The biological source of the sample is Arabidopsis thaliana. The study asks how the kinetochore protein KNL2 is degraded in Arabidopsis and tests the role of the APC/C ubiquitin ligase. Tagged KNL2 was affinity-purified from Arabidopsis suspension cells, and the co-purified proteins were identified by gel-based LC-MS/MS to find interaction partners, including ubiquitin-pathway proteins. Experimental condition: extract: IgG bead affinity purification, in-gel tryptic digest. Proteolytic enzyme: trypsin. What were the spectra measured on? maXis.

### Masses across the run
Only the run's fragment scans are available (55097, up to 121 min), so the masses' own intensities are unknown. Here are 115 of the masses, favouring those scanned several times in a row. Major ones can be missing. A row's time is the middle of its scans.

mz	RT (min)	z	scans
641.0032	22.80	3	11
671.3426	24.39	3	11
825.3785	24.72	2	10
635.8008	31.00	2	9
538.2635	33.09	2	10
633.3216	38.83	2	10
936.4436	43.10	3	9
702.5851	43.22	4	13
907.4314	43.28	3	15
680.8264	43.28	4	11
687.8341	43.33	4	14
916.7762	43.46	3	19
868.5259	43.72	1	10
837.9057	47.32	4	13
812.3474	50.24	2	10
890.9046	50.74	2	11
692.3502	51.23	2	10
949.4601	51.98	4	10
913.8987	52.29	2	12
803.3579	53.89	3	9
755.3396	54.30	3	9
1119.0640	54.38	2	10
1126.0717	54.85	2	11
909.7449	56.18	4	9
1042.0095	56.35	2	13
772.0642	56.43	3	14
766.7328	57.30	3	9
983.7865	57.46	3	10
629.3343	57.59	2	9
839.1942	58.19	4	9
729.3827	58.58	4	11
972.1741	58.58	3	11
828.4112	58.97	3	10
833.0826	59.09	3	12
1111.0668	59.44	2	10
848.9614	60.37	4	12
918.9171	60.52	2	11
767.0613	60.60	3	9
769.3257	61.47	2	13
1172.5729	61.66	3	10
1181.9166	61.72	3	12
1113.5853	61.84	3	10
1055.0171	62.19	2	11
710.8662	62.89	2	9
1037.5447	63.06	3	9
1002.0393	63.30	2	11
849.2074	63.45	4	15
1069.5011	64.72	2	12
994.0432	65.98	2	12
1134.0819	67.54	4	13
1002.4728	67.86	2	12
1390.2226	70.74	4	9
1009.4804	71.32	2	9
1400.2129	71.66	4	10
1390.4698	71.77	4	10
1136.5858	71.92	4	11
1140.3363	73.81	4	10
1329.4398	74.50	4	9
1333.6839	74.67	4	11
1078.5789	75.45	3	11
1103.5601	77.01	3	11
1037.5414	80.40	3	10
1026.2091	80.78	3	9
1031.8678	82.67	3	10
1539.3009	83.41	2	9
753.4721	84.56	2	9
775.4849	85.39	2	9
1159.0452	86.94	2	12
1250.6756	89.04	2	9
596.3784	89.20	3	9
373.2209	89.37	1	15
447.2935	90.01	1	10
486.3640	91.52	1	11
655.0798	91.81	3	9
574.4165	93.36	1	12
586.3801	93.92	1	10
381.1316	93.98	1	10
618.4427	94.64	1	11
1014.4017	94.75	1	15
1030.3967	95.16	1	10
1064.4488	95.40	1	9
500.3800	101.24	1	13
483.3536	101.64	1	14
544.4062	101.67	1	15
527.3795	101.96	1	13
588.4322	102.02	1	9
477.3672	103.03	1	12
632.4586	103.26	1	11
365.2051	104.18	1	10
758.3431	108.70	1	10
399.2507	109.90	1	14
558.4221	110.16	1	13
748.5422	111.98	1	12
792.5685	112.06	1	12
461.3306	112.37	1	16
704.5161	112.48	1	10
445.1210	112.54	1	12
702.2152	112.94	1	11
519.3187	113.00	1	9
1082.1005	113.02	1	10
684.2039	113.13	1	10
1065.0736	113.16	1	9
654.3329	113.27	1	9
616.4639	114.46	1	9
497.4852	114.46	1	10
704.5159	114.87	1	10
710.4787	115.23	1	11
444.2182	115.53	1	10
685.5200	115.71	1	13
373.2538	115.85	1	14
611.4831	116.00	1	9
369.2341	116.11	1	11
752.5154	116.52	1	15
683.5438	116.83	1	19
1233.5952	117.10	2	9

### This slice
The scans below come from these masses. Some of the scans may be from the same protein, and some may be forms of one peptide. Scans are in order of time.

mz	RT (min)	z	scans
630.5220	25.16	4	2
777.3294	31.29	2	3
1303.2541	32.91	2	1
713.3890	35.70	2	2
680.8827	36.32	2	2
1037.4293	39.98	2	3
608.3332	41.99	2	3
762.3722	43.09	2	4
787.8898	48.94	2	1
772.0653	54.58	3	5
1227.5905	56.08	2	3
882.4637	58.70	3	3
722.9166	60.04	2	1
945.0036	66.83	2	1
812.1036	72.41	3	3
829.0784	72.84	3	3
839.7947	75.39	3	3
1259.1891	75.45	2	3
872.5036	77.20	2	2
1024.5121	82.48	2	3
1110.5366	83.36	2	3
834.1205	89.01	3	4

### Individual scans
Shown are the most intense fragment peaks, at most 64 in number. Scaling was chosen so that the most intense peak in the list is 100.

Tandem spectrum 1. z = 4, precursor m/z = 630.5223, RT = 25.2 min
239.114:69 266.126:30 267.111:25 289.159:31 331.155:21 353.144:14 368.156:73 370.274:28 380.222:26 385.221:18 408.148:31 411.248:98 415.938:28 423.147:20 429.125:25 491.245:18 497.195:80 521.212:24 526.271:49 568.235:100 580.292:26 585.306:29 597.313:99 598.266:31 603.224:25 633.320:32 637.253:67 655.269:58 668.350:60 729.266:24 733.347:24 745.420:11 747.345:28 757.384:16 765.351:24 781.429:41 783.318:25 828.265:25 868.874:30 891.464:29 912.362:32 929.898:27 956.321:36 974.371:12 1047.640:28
Possible peptides: {"THEEASQDSDEDEHQLAADVHR": 0.99}
Protein: E3 ubiquitin-protein ligase HOS1 (HOS1, Q84JU6)
Peak labels: b5+ at 568.235, y5+ at 597.313, y3+ at 411.248, b4+ at 497.195, b3+ at 368.156, b2+ at 239.114, b6-H2O+ at 637.253, y6+ at 668.350, b6+ at 655.269, y4+ at 526.271, y7+ at 781.429, y15++ at 868.874, internal-HQ at 266.126, y8-H2O+ at 891.464, y5-NH3+ at 580.292, b7+ at 783.318

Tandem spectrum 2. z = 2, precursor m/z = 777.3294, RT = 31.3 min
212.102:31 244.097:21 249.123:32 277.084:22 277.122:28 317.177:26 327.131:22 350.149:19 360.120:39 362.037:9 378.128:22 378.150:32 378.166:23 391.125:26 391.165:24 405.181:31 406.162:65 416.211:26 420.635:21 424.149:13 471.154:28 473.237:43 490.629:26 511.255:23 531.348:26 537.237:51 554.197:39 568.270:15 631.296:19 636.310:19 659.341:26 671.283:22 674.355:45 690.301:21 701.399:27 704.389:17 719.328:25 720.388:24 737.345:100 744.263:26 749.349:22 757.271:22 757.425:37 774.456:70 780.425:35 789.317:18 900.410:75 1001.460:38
Possible peptides: {"FEEM(+15.99)TYTVDQM(+15.99)K": 0.99}
Protein: Eukaryotic translation initiation factor 3 subunit C (TIF3C1, O49160)
Peak labels: y6+ at 737.345, y7+ at 900.410, b3+ at 406.162, y4+ at 537.237, y4-CH4SO+ at 473.237, y8+ at 1001.460, a2+ at 249.123, y3-NH3+ at 405.181, b2+ at 277.122, y6-H2O+ at 719.328, a3+ at 378.166, y5+ at 636.310

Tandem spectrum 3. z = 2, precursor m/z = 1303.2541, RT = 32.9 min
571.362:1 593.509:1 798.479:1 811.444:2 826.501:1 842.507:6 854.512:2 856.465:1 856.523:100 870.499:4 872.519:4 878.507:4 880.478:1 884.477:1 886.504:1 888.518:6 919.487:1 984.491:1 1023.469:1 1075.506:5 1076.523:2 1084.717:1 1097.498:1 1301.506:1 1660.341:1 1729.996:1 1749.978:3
Possible peptides: no confident match

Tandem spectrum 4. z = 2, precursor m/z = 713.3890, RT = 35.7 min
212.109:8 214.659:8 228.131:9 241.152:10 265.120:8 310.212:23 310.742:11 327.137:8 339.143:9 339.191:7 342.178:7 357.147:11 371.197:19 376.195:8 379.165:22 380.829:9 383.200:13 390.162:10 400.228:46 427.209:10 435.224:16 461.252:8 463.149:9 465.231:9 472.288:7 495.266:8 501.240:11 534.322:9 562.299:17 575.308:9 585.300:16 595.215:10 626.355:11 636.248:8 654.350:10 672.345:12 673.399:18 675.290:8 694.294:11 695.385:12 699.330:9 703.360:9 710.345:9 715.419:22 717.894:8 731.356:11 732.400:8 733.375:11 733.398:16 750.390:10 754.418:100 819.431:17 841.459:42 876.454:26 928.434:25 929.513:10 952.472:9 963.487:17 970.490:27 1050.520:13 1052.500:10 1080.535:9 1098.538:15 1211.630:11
Possible peptides: {"LTIQESPGTVPAGR": 0.90}
Protein: DNA replication licensing factor MCM2 (MCM2, Q9LPD9)
Peak labels: y8+ at 754.418, y4+ at 400.228, y9+ at 841.459, y10+ at 970.490, b3-H2O+ at 310.212, y11+ at 1098.538, y4-NH3+ at 383.200, b6+ at 672.345, y12+ at 1211.630, b6-H2O+ at 654.350, y11-H2O+ at 1080.535, y10-H2O+ at 952.472

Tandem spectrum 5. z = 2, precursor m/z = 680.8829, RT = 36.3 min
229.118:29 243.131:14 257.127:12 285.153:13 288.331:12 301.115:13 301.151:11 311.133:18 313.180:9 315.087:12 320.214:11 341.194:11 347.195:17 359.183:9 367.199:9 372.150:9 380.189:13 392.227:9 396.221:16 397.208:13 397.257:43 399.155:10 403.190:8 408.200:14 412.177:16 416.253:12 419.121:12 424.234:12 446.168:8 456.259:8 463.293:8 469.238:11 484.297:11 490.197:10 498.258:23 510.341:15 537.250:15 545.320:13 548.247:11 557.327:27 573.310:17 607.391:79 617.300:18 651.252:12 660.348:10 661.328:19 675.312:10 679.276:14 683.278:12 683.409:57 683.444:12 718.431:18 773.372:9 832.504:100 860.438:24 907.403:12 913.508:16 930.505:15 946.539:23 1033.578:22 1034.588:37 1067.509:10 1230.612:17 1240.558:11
Possible peptides: {"IDVSNPQPIHLK": 0.99}
Protein: Carbohydrate-binding-like fold (AN1_LOCUS16616, A0A654FK49)
Peak labels: y7+ at 832.504, y5+ at 607.391, y3+ at 397.257, b2+ at 229.118, y8+ at 946.539, y9+ at 1033.578, y6-NH3+ at 718.431, internal-PQPIH at 573.310, y4+ at 510.341, b4-H2O+ at 397.208, internal-VSN at 301.151

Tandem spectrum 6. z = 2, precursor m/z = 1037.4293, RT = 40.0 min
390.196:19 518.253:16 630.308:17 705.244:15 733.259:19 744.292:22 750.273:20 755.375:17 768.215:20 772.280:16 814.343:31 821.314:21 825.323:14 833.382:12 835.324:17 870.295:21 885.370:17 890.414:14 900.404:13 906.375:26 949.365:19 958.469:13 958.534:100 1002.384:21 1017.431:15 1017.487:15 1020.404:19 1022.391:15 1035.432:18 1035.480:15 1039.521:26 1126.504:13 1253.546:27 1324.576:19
Possible peptides: {"DNNQDYAGAASGGGGYWQDK": 0.90}
Protein: Eukaryotic translation initiation factor 3 subunit C (TIF3C1, O49160)
Peak labels: y13+ at 1253.546, b7+ at 821.314, b10-H2O+ at 1002.384, b6+ at 750.273, b10+ at 1020.404, b9+ at 949.365, y3+ at 390.196, y14+ at 1324.576

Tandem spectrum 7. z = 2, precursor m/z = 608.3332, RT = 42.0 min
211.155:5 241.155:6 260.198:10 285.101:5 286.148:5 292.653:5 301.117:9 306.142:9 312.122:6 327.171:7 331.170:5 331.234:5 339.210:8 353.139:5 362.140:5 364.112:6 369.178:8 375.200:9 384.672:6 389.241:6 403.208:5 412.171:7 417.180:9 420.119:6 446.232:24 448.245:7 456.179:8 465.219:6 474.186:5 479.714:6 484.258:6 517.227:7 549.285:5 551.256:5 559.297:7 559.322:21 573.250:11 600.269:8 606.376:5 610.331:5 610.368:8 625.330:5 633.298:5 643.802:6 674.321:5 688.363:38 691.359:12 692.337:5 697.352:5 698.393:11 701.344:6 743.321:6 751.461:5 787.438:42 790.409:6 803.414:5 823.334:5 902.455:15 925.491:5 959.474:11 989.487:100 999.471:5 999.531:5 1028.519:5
Possible peptides: {"LISDVELAAER": 0.99}
Protein: Emb|CAB71880.1 (MNU2, Q9FIC2)
Peak labels: y9+ at 989.487, y7+ at 787.438, y6+ at 688.363, y4+ at 446.232, y5+ at 559.322, y8+ at 902.455, y3+ at 375.200, y2-H2O+ at 286.148

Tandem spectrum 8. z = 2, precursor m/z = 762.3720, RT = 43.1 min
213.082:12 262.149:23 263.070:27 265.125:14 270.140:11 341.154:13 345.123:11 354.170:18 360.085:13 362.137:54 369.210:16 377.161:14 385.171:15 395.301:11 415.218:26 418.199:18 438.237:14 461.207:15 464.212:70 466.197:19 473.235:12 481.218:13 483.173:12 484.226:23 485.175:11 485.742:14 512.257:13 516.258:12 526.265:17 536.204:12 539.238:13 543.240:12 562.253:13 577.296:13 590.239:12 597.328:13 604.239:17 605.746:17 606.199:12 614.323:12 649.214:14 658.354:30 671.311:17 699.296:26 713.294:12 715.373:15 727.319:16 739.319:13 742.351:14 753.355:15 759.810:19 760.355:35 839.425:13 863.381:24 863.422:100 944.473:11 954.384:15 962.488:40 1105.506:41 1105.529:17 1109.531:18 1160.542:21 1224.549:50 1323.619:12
Possible peptides: {"TVVDM(+15.99)VTGQLSDSR": 0.99}
Protein: Spliceosome-associated protein 130 A (SAP130A, P0DKL4)
Peak labels: y8+ at 863.422, y4+ at 464.212, internal-VDM(+15.99) at 362.137, y11+ at 1224.549, y9+ at 962.488, b4+ at 415.218, y2+ at 262.149, y10+ at 1109.531, internal-VVDM(+15.99) at 461.207, b5+ at 562.253, y5+ at 577.296, y12+ at 1323.619, y9-NH3++ at 473.235, y9-H2O+ at 944.473

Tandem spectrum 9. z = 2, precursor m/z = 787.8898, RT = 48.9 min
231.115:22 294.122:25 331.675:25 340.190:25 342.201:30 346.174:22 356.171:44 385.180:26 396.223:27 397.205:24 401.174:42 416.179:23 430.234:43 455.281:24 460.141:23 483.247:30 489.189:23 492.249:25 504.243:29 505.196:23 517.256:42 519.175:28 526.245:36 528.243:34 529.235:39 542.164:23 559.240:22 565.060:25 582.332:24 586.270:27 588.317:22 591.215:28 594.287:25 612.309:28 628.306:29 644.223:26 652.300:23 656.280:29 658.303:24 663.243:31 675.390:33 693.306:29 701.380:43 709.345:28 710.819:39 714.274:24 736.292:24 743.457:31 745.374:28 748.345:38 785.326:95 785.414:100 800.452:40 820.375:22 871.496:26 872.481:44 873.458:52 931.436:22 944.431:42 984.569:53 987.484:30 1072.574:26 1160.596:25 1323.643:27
Possible peptides: {"M(+15.99)NDDVLAVAISPDAK": 0.90}
Protein: Small-subunit processome Utp12 domain-containing protein (At3g21540, A0A654FBA3)
Peak labels: y10+ at 984.569, y7+ at 701.380, y4+ at 430.234, y5+ at 517.256, y8+ at 800.452, b5+ at 591.215, y9+ at 871.496

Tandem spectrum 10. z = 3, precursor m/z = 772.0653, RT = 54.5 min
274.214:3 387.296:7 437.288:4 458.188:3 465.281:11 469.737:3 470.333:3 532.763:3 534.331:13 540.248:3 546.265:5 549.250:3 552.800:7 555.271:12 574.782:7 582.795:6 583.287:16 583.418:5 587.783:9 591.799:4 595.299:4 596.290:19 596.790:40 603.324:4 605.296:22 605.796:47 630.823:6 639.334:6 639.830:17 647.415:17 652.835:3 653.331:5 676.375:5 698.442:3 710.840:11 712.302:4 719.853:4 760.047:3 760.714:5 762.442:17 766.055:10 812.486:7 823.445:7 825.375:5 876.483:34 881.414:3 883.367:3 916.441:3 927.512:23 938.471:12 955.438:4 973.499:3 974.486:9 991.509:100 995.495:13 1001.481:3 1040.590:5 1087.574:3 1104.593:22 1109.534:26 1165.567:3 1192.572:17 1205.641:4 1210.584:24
Possible peptides: {"NYAGVFTDAGLTLKTSQGLETQ": 0.60}
Protein: Complement C3 (C3, Q2UVX4, Bos taurus), a common contaminant, if the peptide is right
Peak labels: y9+ at 991.509, b11+ at 1109.534, b12+ at 1210.584, y10+ at 1104.593, b12-H2O+ at 1192.572, precursor-H2O+++ at 766.055, y9-NH3+ at 974.486, y10++ at 552.800, y11++ at 603.324, y11+ at 1205.641, y10-NH3+ at 1087.574, y9-H2O+ at 973.499

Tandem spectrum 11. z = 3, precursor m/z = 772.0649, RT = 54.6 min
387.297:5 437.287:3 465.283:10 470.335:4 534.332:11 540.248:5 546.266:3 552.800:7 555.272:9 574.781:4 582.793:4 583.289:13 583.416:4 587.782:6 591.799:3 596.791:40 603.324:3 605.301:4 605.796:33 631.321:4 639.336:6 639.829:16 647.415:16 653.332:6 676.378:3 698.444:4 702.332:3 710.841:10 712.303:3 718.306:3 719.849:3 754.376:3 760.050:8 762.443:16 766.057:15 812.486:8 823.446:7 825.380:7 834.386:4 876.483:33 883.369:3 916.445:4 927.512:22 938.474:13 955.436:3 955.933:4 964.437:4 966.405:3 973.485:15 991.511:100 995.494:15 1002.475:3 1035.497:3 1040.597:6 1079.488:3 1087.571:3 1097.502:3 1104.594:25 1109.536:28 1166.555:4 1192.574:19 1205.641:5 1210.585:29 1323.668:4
Possible peptides: {"NYAGVFTDAGLTLKTSQGLETQ": 0.45}
Protein: Complement C3 (C3, Q2UVX4, Bos taurus), a common contaminant, if the peptide is right
Peak labels: y9+ at 991.511, b12+ at 1210.585, b11+ at 1109.536, y10+ at 1104.594, b12-H2O+ at 1192.574, precursor-H2O+++ at 766.057, y10++ at 552.800, y11+ at 1205.641, b13+ at 1323.668, y10-NH3+ at 1087.571, y11++ at 603.324

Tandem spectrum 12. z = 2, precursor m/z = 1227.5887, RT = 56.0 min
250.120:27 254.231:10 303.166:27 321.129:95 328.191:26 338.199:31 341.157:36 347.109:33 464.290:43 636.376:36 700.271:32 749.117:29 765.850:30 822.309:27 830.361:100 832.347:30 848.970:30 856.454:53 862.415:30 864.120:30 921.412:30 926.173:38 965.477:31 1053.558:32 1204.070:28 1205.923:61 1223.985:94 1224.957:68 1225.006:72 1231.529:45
Possible peptides: {"VLDEPEM(+15.99)PEISENVGYTAAFVK": 0.60}
Protein: Exportin-2 (CAS, Q9ZPY7), if the peptide is right
Peak labels: b7+ at 830.361, y8+ at 856.454, y4+ at 464.290, y6+ at 636.376, b3+ at 328.191

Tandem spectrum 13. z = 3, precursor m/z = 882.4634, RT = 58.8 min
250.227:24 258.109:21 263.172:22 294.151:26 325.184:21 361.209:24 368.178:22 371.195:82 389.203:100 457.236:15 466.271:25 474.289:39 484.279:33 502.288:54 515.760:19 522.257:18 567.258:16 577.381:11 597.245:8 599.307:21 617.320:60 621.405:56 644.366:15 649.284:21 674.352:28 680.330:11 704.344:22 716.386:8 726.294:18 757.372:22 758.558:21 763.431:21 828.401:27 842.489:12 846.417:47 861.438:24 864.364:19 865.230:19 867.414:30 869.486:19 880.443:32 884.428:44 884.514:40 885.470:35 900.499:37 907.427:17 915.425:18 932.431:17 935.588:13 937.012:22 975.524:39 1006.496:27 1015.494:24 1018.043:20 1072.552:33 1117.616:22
Possible peptides: {"TSSLIDSAASSGGSPPILKPLFESQR": 0.90}
Protein: Exportin-2 (CAS, Q9ZPY7)
Peak labels: b4+ at 389.203, b4-H2O+ at 371.195, b6+ at 617.320, b5+ at 502.288, b9+ at 846.417, a5+ at 474.289, y17++ at 900.499, b19++ at 885.470, y21++ at 1072.552, b5-H2O+ at 484.279, b9-H2O+ at 828.401, a4+ at 361.209, b8-H2O+ at 757.372, b7+ at 704.344, y9+ at 1117.616, b6-H2O+ at 599.307, b3-H2O+ at 258.109, y5-NH3+ at 649.284, b10-H2O+ at 915.425

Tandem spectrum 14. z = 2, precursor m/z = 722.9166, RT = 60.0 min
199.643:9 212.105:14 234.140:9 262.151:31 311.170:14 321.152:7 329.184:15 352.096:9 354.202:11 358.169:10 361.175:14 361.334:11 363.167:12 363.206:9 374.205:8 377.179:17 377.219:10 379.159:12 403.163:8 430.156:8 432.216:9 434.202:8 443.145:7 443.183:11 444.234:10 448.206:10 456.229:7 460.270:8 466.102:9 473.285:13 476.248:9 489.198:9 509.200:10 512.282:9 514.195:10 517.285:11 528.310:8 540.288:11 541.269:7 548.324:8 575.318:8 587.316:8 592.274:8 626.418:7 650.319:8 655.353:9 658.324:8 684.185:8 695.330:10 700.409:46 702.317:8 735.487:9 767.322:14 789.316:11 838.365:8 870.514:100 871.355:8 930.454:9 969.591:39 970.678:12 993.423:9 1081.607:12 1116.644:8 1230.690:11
Possible peptides: {"LTNFVGILNQGLR": 0.99}
Protein: Poly [ADP-ribose] polymerase 1 (PARP1, Q9ZP54)
Peak labels: y8+ at 870.514, y6+ at 700.409, y9+ at 969.591, b3+ at 329.184, b3-H2O+ at 311.170, y4+ at 473.285, internal-TNF at 363.167, y11+ at 1230.690, b4+ at 476.248, y5+ at 587.316, b5+ at 575.318, y10+ at 1116.644

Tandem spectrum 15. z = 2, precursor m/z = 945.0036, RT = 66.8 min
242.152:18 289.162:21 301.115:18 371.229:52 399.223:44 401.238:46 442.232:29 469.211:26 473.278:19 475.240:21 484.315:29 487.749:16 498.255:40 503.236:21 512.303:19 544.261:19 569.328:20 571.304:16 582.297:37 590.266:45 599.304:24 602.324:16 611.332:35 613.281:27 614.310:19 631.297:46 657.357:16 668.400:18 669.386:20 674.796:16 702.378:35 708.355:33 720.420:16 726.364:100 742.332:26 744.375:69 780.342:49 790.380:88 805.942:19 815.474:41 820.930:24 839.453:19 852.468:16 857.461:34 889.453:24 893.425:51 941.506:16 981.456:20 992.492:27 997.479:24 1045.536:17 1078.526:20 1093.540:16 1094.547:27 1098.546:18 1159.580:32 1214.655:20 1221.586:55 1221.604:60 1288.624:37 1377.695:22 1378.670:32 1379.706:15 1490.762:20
Possible peptides: {"GLDIIGVQTVINYAC(+57.02)PR": 0.99}
Protein: DEAD-box ATP-dependent RNA helicase 28 (RH28, Q9ZRZ8)
Peak labels: y10+ at 1221.604, a4+ at 371.229, y7+ at 893.425, y6+ at 780.342, b4+ at 399.223, y8+ at 992.492, y12+ at 1377.695, y4+ at 503.236, b6+ at 569.328, y13+ at 1490.762, b5+ at 512.303, b7+ at 668.400, y9+ at 1093.540
Likely interfering peptide: GLAEDIENGVVSIDWNR [z=2] - y2+ at 289.162, y3+ at 475.240, y4+ at 590.266, b6+ at 599.304, y6+ at 790.380, y7+ at 889.453, y9+ at 1045.536, y10+ at 1159.580, y11+ at 1288.624

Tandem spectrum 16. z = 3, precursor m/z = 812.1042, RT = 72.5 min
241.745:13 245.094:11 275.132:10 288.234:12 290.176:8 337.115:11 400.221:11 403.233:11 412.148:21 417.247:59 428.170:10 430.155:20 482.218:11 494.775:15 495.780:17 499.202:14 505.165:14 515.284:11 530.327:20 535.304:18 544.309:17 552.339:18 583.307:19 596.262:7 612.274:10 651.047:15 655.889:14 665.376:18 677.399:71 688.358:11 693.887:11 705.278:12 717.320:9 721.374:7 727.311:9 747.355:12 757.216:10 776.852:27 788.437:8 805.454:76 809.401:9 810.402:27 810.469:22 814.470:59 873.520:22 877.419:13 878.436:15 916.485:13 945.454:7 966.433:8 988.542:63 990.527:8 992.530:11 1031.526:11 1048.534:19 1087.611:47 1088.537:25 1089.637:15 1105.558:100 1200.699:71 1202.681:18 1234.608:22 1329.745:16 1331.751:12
Possible peptides: {"(-17.03)-QTYLNNLFKELDVALRESVAK": 0.70, "(-17.03)-QTYLNNLFKELVDALRESVAK": 0.20}
Protein: Purple acid phosphatase (AT9943_LOCUS1264, A0A7G2DQS8), if the peptide is right
Peak labels for the leading candidate: b9+ at 1105.558, y11+ at 1200.699, y10+ at 1087.611, b9-NH3+ at 1088.537, y8+ at 873.520, b10+ at 1234.608, y10-H2O++ at 535.304, y12++ at 665.376, y10++ at 544.309, y12+ at 1329.745, y5-H2O+ at 515.284, b6+ at 717.320

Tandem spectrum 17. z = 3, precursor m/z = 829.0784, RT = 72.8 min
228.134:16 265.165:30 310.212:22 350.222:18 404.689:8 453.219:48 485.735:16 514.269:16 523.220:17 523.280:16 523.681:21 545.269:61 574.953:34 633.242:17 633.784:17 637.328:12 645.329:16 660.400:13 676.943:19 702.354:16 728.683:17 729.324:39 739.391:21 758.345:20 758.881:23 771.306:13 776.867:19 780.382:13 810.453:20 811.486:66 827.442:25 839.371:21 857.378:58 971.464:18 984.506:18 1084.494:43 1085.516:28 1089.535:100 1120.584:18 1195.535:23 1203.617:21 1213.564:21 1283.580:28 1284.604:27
Possible peptides: {"LRDEPM(+15.99)FLALAQNIQDYFER": 0.99}
Protein: Eukaryotic translation initiation factor 3 subunit C (TIF3C1, O49160)
Peak labels: b9+ at 1089.535, b9++ at 545.269, y6+ at 857.378, b7++ at 453.219, y8+ at 1084.494, y5+ at 729.324, y10+ at 1283.580, y9-NH3+ at 1195.535, y6-H2O+ at 839.371, b6+ at 758.345, y10-NH3++ at 633.784, b4+ at 514.269, internal-NI at 228.134, y7++ at 485.735, b11++ at 637.328

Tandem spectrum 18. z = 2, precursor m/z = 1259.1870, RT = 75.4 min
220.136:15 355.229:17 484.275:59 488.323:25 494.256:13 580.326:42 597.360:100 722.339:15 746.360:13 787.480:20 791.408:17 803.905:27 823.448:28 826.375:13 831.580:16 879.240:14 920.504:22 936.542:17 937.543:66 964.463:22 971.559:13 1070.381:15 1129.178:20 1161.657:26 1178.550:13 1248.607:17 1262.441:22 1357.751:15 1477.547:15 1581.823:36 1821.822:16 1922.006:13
Possible peptides: {"QLIELPELPQPESAGQLWLTVR": 0.90}
Protein: Beta-galactosidase (lacZ, P00722, Escherichia coli)
Peak labels: b5+ at 597.360, b4+ at 484.275, b5-NH3+ at 580.326, y14+ at 1581.823, b7+ at 823.448, b10+ at 1161.657, y4+ at 488.323, y6+ at 787.480, y14++ at 791.408, b3+ at 355.229, b8+ at 936.542

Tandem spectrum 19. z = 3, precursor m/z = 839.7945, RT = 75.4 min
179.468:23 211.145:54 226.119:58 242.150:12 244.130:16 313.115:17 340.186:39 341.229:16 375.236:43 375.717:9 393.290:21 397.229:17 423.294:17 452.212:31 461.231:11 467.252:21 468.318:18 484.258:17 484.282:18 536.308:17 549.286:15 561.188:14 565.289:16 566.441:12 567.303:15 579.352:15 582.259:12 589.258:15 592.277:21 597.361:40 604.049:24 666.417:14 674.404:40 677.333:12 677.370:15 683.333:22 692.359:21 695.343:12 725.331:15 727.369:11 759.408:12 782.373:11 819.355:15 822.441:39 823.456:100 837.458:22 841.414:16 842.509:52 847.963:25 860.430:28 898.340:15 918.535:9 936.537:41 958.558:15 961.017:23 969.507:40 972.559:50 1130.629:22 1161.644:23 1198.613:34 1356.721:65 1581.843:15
The same neutral mass as scan 18, at another charge and at about the same time. Shared peaks include scan 18's b4+, b5+, b7+, b8+, b10+ and y14+.
Possible peptides: {"QLIELPELPQPESAGQLWLTVR": 0.90}
Protein: Beta-galactosidase (lacZ, P00722, Escherichia coli)
Peak labels: b7+ at 823.456, y12+ at 1356.721, y8+ at 972.559, y3+ at 375.236, b8+ at 936.537, b5+ at 597.361, y5+ at 674.404, internal-ELP at 340.186, internal-PQPE at 452.212, y15++ at 847.963, b10+ at 1161.644, y17++ at 961.017, y10+ at 1130.629, b4-NH3+ at 467.252, b4+ at 484.282, b5-H2O+ at 579.352, y14+ at 1581.843, b2+ at 242.150, b8-H2O+ at 918.535

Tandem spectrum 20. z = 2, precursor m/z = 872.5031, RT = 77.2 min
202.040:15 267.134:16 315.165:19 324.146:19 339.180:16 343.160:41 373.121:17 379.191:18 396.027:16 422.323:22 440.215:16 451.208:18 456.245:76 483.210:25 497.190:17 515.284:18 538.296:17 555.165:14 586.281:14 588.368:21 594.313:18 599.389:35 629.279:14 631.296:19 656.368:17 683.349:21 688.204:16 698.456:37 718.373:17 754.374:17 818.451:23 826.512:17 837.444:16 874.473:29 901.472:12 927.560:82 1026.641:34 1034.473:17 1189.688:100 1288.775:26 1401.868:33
Possible peptides: {"DNILVYVTQVPTLLR": 0.99}
Protein: Importin beta-like SAD2 (SAD2, F4IRR2)
Peak labels: y10+ at 1189.688, y8+ at 927.560, b4+ at 456.245, b3+ at 343.160, y6+ at 698.456, y5+ at 599.389, y9+ at 1026.641, y12+ at 1401.868, y11+ at 1288.775, a3+ at 315.165, b5-NH3+ at 538.296, y7+ at 826.512, b6+ at 718.373, b8-NH3+ at 901.472

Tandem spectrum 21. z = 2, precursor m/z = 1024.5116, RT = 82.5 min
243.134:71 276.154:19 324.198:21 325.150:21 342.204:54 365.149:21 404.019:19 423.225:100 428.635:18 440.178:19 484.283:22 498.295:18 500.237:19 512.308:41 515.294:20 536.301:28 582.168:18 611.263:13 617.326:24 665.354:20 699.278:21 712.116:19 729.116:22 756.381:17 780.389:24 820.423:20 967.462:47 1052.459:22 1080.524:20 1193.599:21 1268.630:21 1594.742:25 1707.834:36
Possible peptides: {"ELVLGDDLNLWDEIFEK": 0.99}
Protein: Conserved oligomeric Golgi complex subunit 1 (COG1, Q9FFF3)
Peak labels: y3+ at 423.225, b2+ at 243.134, b3+ at 342.204, b5+ at 512.308, y4+ at 536.301, y6+ at 780.389, y9+ at 1193.599, b11+ at 1268.630, b3-H2O+ at 324.198, y5+ at 665.354, y2+ at 276.154

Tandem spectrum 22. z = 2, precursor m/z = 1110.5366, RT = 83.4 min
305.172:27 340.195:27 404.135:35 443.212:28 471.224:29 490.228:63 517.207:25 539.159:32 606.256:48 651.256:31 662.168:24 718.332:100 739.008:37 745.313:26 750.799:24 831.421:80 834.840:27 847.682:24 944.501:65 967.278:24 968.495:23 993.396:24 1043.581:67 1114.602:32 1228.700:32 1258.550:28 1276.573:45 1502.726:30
Possible peptides: {"NSM(+15.99)SVDLDDLAVLILDEADR": 0.90}
Protein: DEAD-box ATP-dependent RNA helicase 28 (RH28, Q9ZRZ8)
Peak labels: y6+ at 718.332, y7+ at 831.421, y9+ at 1043.581, y8+ at 944.501, y4+ at 490.228, b12+ at 1276.573, y10+ at 1114.602, b14+ at 1502.726, internal-VDLD at 443.212, b12-H2O+ at 1258.550, b7-H2O+ at 745.313, b5-H2O+ at 517.207, b9+ at 993.396

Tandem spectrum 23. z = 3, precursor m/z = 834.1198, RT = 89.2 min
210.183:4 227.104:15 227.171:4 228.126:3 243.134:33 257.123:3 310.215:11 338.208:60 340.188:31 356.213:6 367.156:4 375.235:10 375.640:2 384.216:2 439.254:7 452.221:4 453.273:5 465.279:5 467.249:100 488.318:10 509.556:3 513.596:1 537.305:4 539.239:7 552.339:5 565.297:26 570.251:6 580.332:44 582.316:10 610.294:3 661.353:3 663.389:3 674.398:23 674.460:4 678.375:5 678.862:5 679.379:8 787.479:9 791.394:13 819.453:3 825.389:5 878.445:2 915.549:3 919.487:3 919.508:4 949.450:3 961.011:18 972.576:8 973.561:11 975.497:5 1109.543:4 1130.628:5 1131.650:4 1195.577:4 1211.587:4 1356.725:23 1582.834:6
Compared with scan 18, this peptide measures about 17.02 Da lighter. The peaks in common include scan 18's y4+ and y6+. Moved by the same mass: that scan's b3+ to 338.208, b4+ to 467.249, b5+ to 580.332, b8+ to 919.508.
Possible peptides: {"(-17.03)-QLIELPELPQPESAGQLWLTVR": 0.99}
Protein: Beta-galactosidase (lacZ, P00722, Escherichia coli)
Peak labels: b4+ at 467.249, b3+ at 338.208, b5+ at 580.332, internal-IE at 243.134, internal-ELP at 340.188, internal-PELPQ at 565.297, y5+ at 674.398, y12+ at 1356.725, y17++ at 961.011, internal-PE at 227.104, a3+ at 310.215, y4+ at 488.318, y3+ at 375.235, y6+ at 787.479, a4+ at 439.254, internal-PESAGQ at 570.251, internal-IELP at 453.273, a5+ at 552.339, y12++ at 678.862, y10+ at 1130.628, b8+ at 919.508, internal-AGQ at 257.123, y7+ at 915.549

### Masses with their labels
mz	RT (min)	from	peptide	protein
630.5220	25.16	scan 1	THEEASQDSDEDEHQLAADVHR	HOS1
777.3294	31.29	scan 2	FEEM(+15.99)TYTVDQM(+15.99)K	TIF3C1
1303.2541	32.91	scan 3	unassigned	-
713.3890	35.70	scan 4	LTIQESPGTVPAGR	MCM2
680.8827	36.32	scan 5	IDVSNPQPIHLK	Carbohydrate-binding-like fold (A0A654FK49)
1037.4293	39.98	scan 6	DNNQDYAGAASGGGGYWQDK	TIF3C1
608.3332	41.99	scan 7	LISDVELAAER	MNU2
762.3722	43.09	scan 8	TVVDM(+15.99)VTGQLSDSR	SAP130A
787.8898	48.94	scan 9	M(+15.99)NDDVLAVAISPDAK	Small-subunit processome Utp12 domain-containing protein (A0A654FBA3)
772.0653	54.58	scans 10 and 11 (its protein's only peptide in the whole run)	NYAGVFTDAGLTLKTSQGLETQ (uncertain)	C3 of Bos taurus, a contaminant, if the peptide is right (rests on one peptide)
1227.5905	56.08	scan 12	VLDEPEM(+15.99)PEISENVGYTAAFVK (uncertain)	CAS, if the peptide is right
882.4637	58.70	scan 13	TSSLIDSAASSGGSPPILKPLFESQR	CAS
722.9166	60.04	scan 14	LTNFVGILNQGLR	PARP1
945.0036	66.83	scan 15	GLDIIGVQTVINYAC(+57.02)PR	RH28
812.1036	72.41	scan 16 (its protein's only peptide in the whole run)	(-17.03)-QTYLNNLFKELDVALRESVAK (uncertain)	Purple acid phosphatase (A0A7G2DQS8), if the peptide is right (rests on one peptide)
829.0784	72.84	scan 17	LRDEPM(+15.99)FLALAQNIQDYFER	TIF3C1
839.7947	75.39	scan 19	QLIELPELPQPESAGQLWLTVR	lacZ
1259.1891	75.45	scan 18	QLIELPELPQPESAGQLWLTVR	lacZ
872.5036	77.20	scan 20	DNILVYVTQVPTLLR	SAD2
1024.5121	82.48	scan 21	ELVLGDDLNLWDEIFEK	COG1
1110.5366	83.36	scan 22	NSM(+15.99)SVDLDDLAVLILDEADR	RH28
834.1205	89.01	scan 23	(-17.03)-QLIELPELPQPESAGQLWLTVR	lacZ

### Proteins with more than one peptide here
- Scans 2, 6 and 17: 3 peptides of Eukaryotic translation initiation factor 3 subunit C (TIF3C1, O49160). These scans cover residues 60-71, 385-404 and 818-837 of its 900 residues.
- Scans 15 and 22: 2 peptides of DEAD-box ATP-dependent RNA helicase 28 (RH28, Q9ZRZ8). These scans cover residues 305-324 and 475-491 of its 789 residues.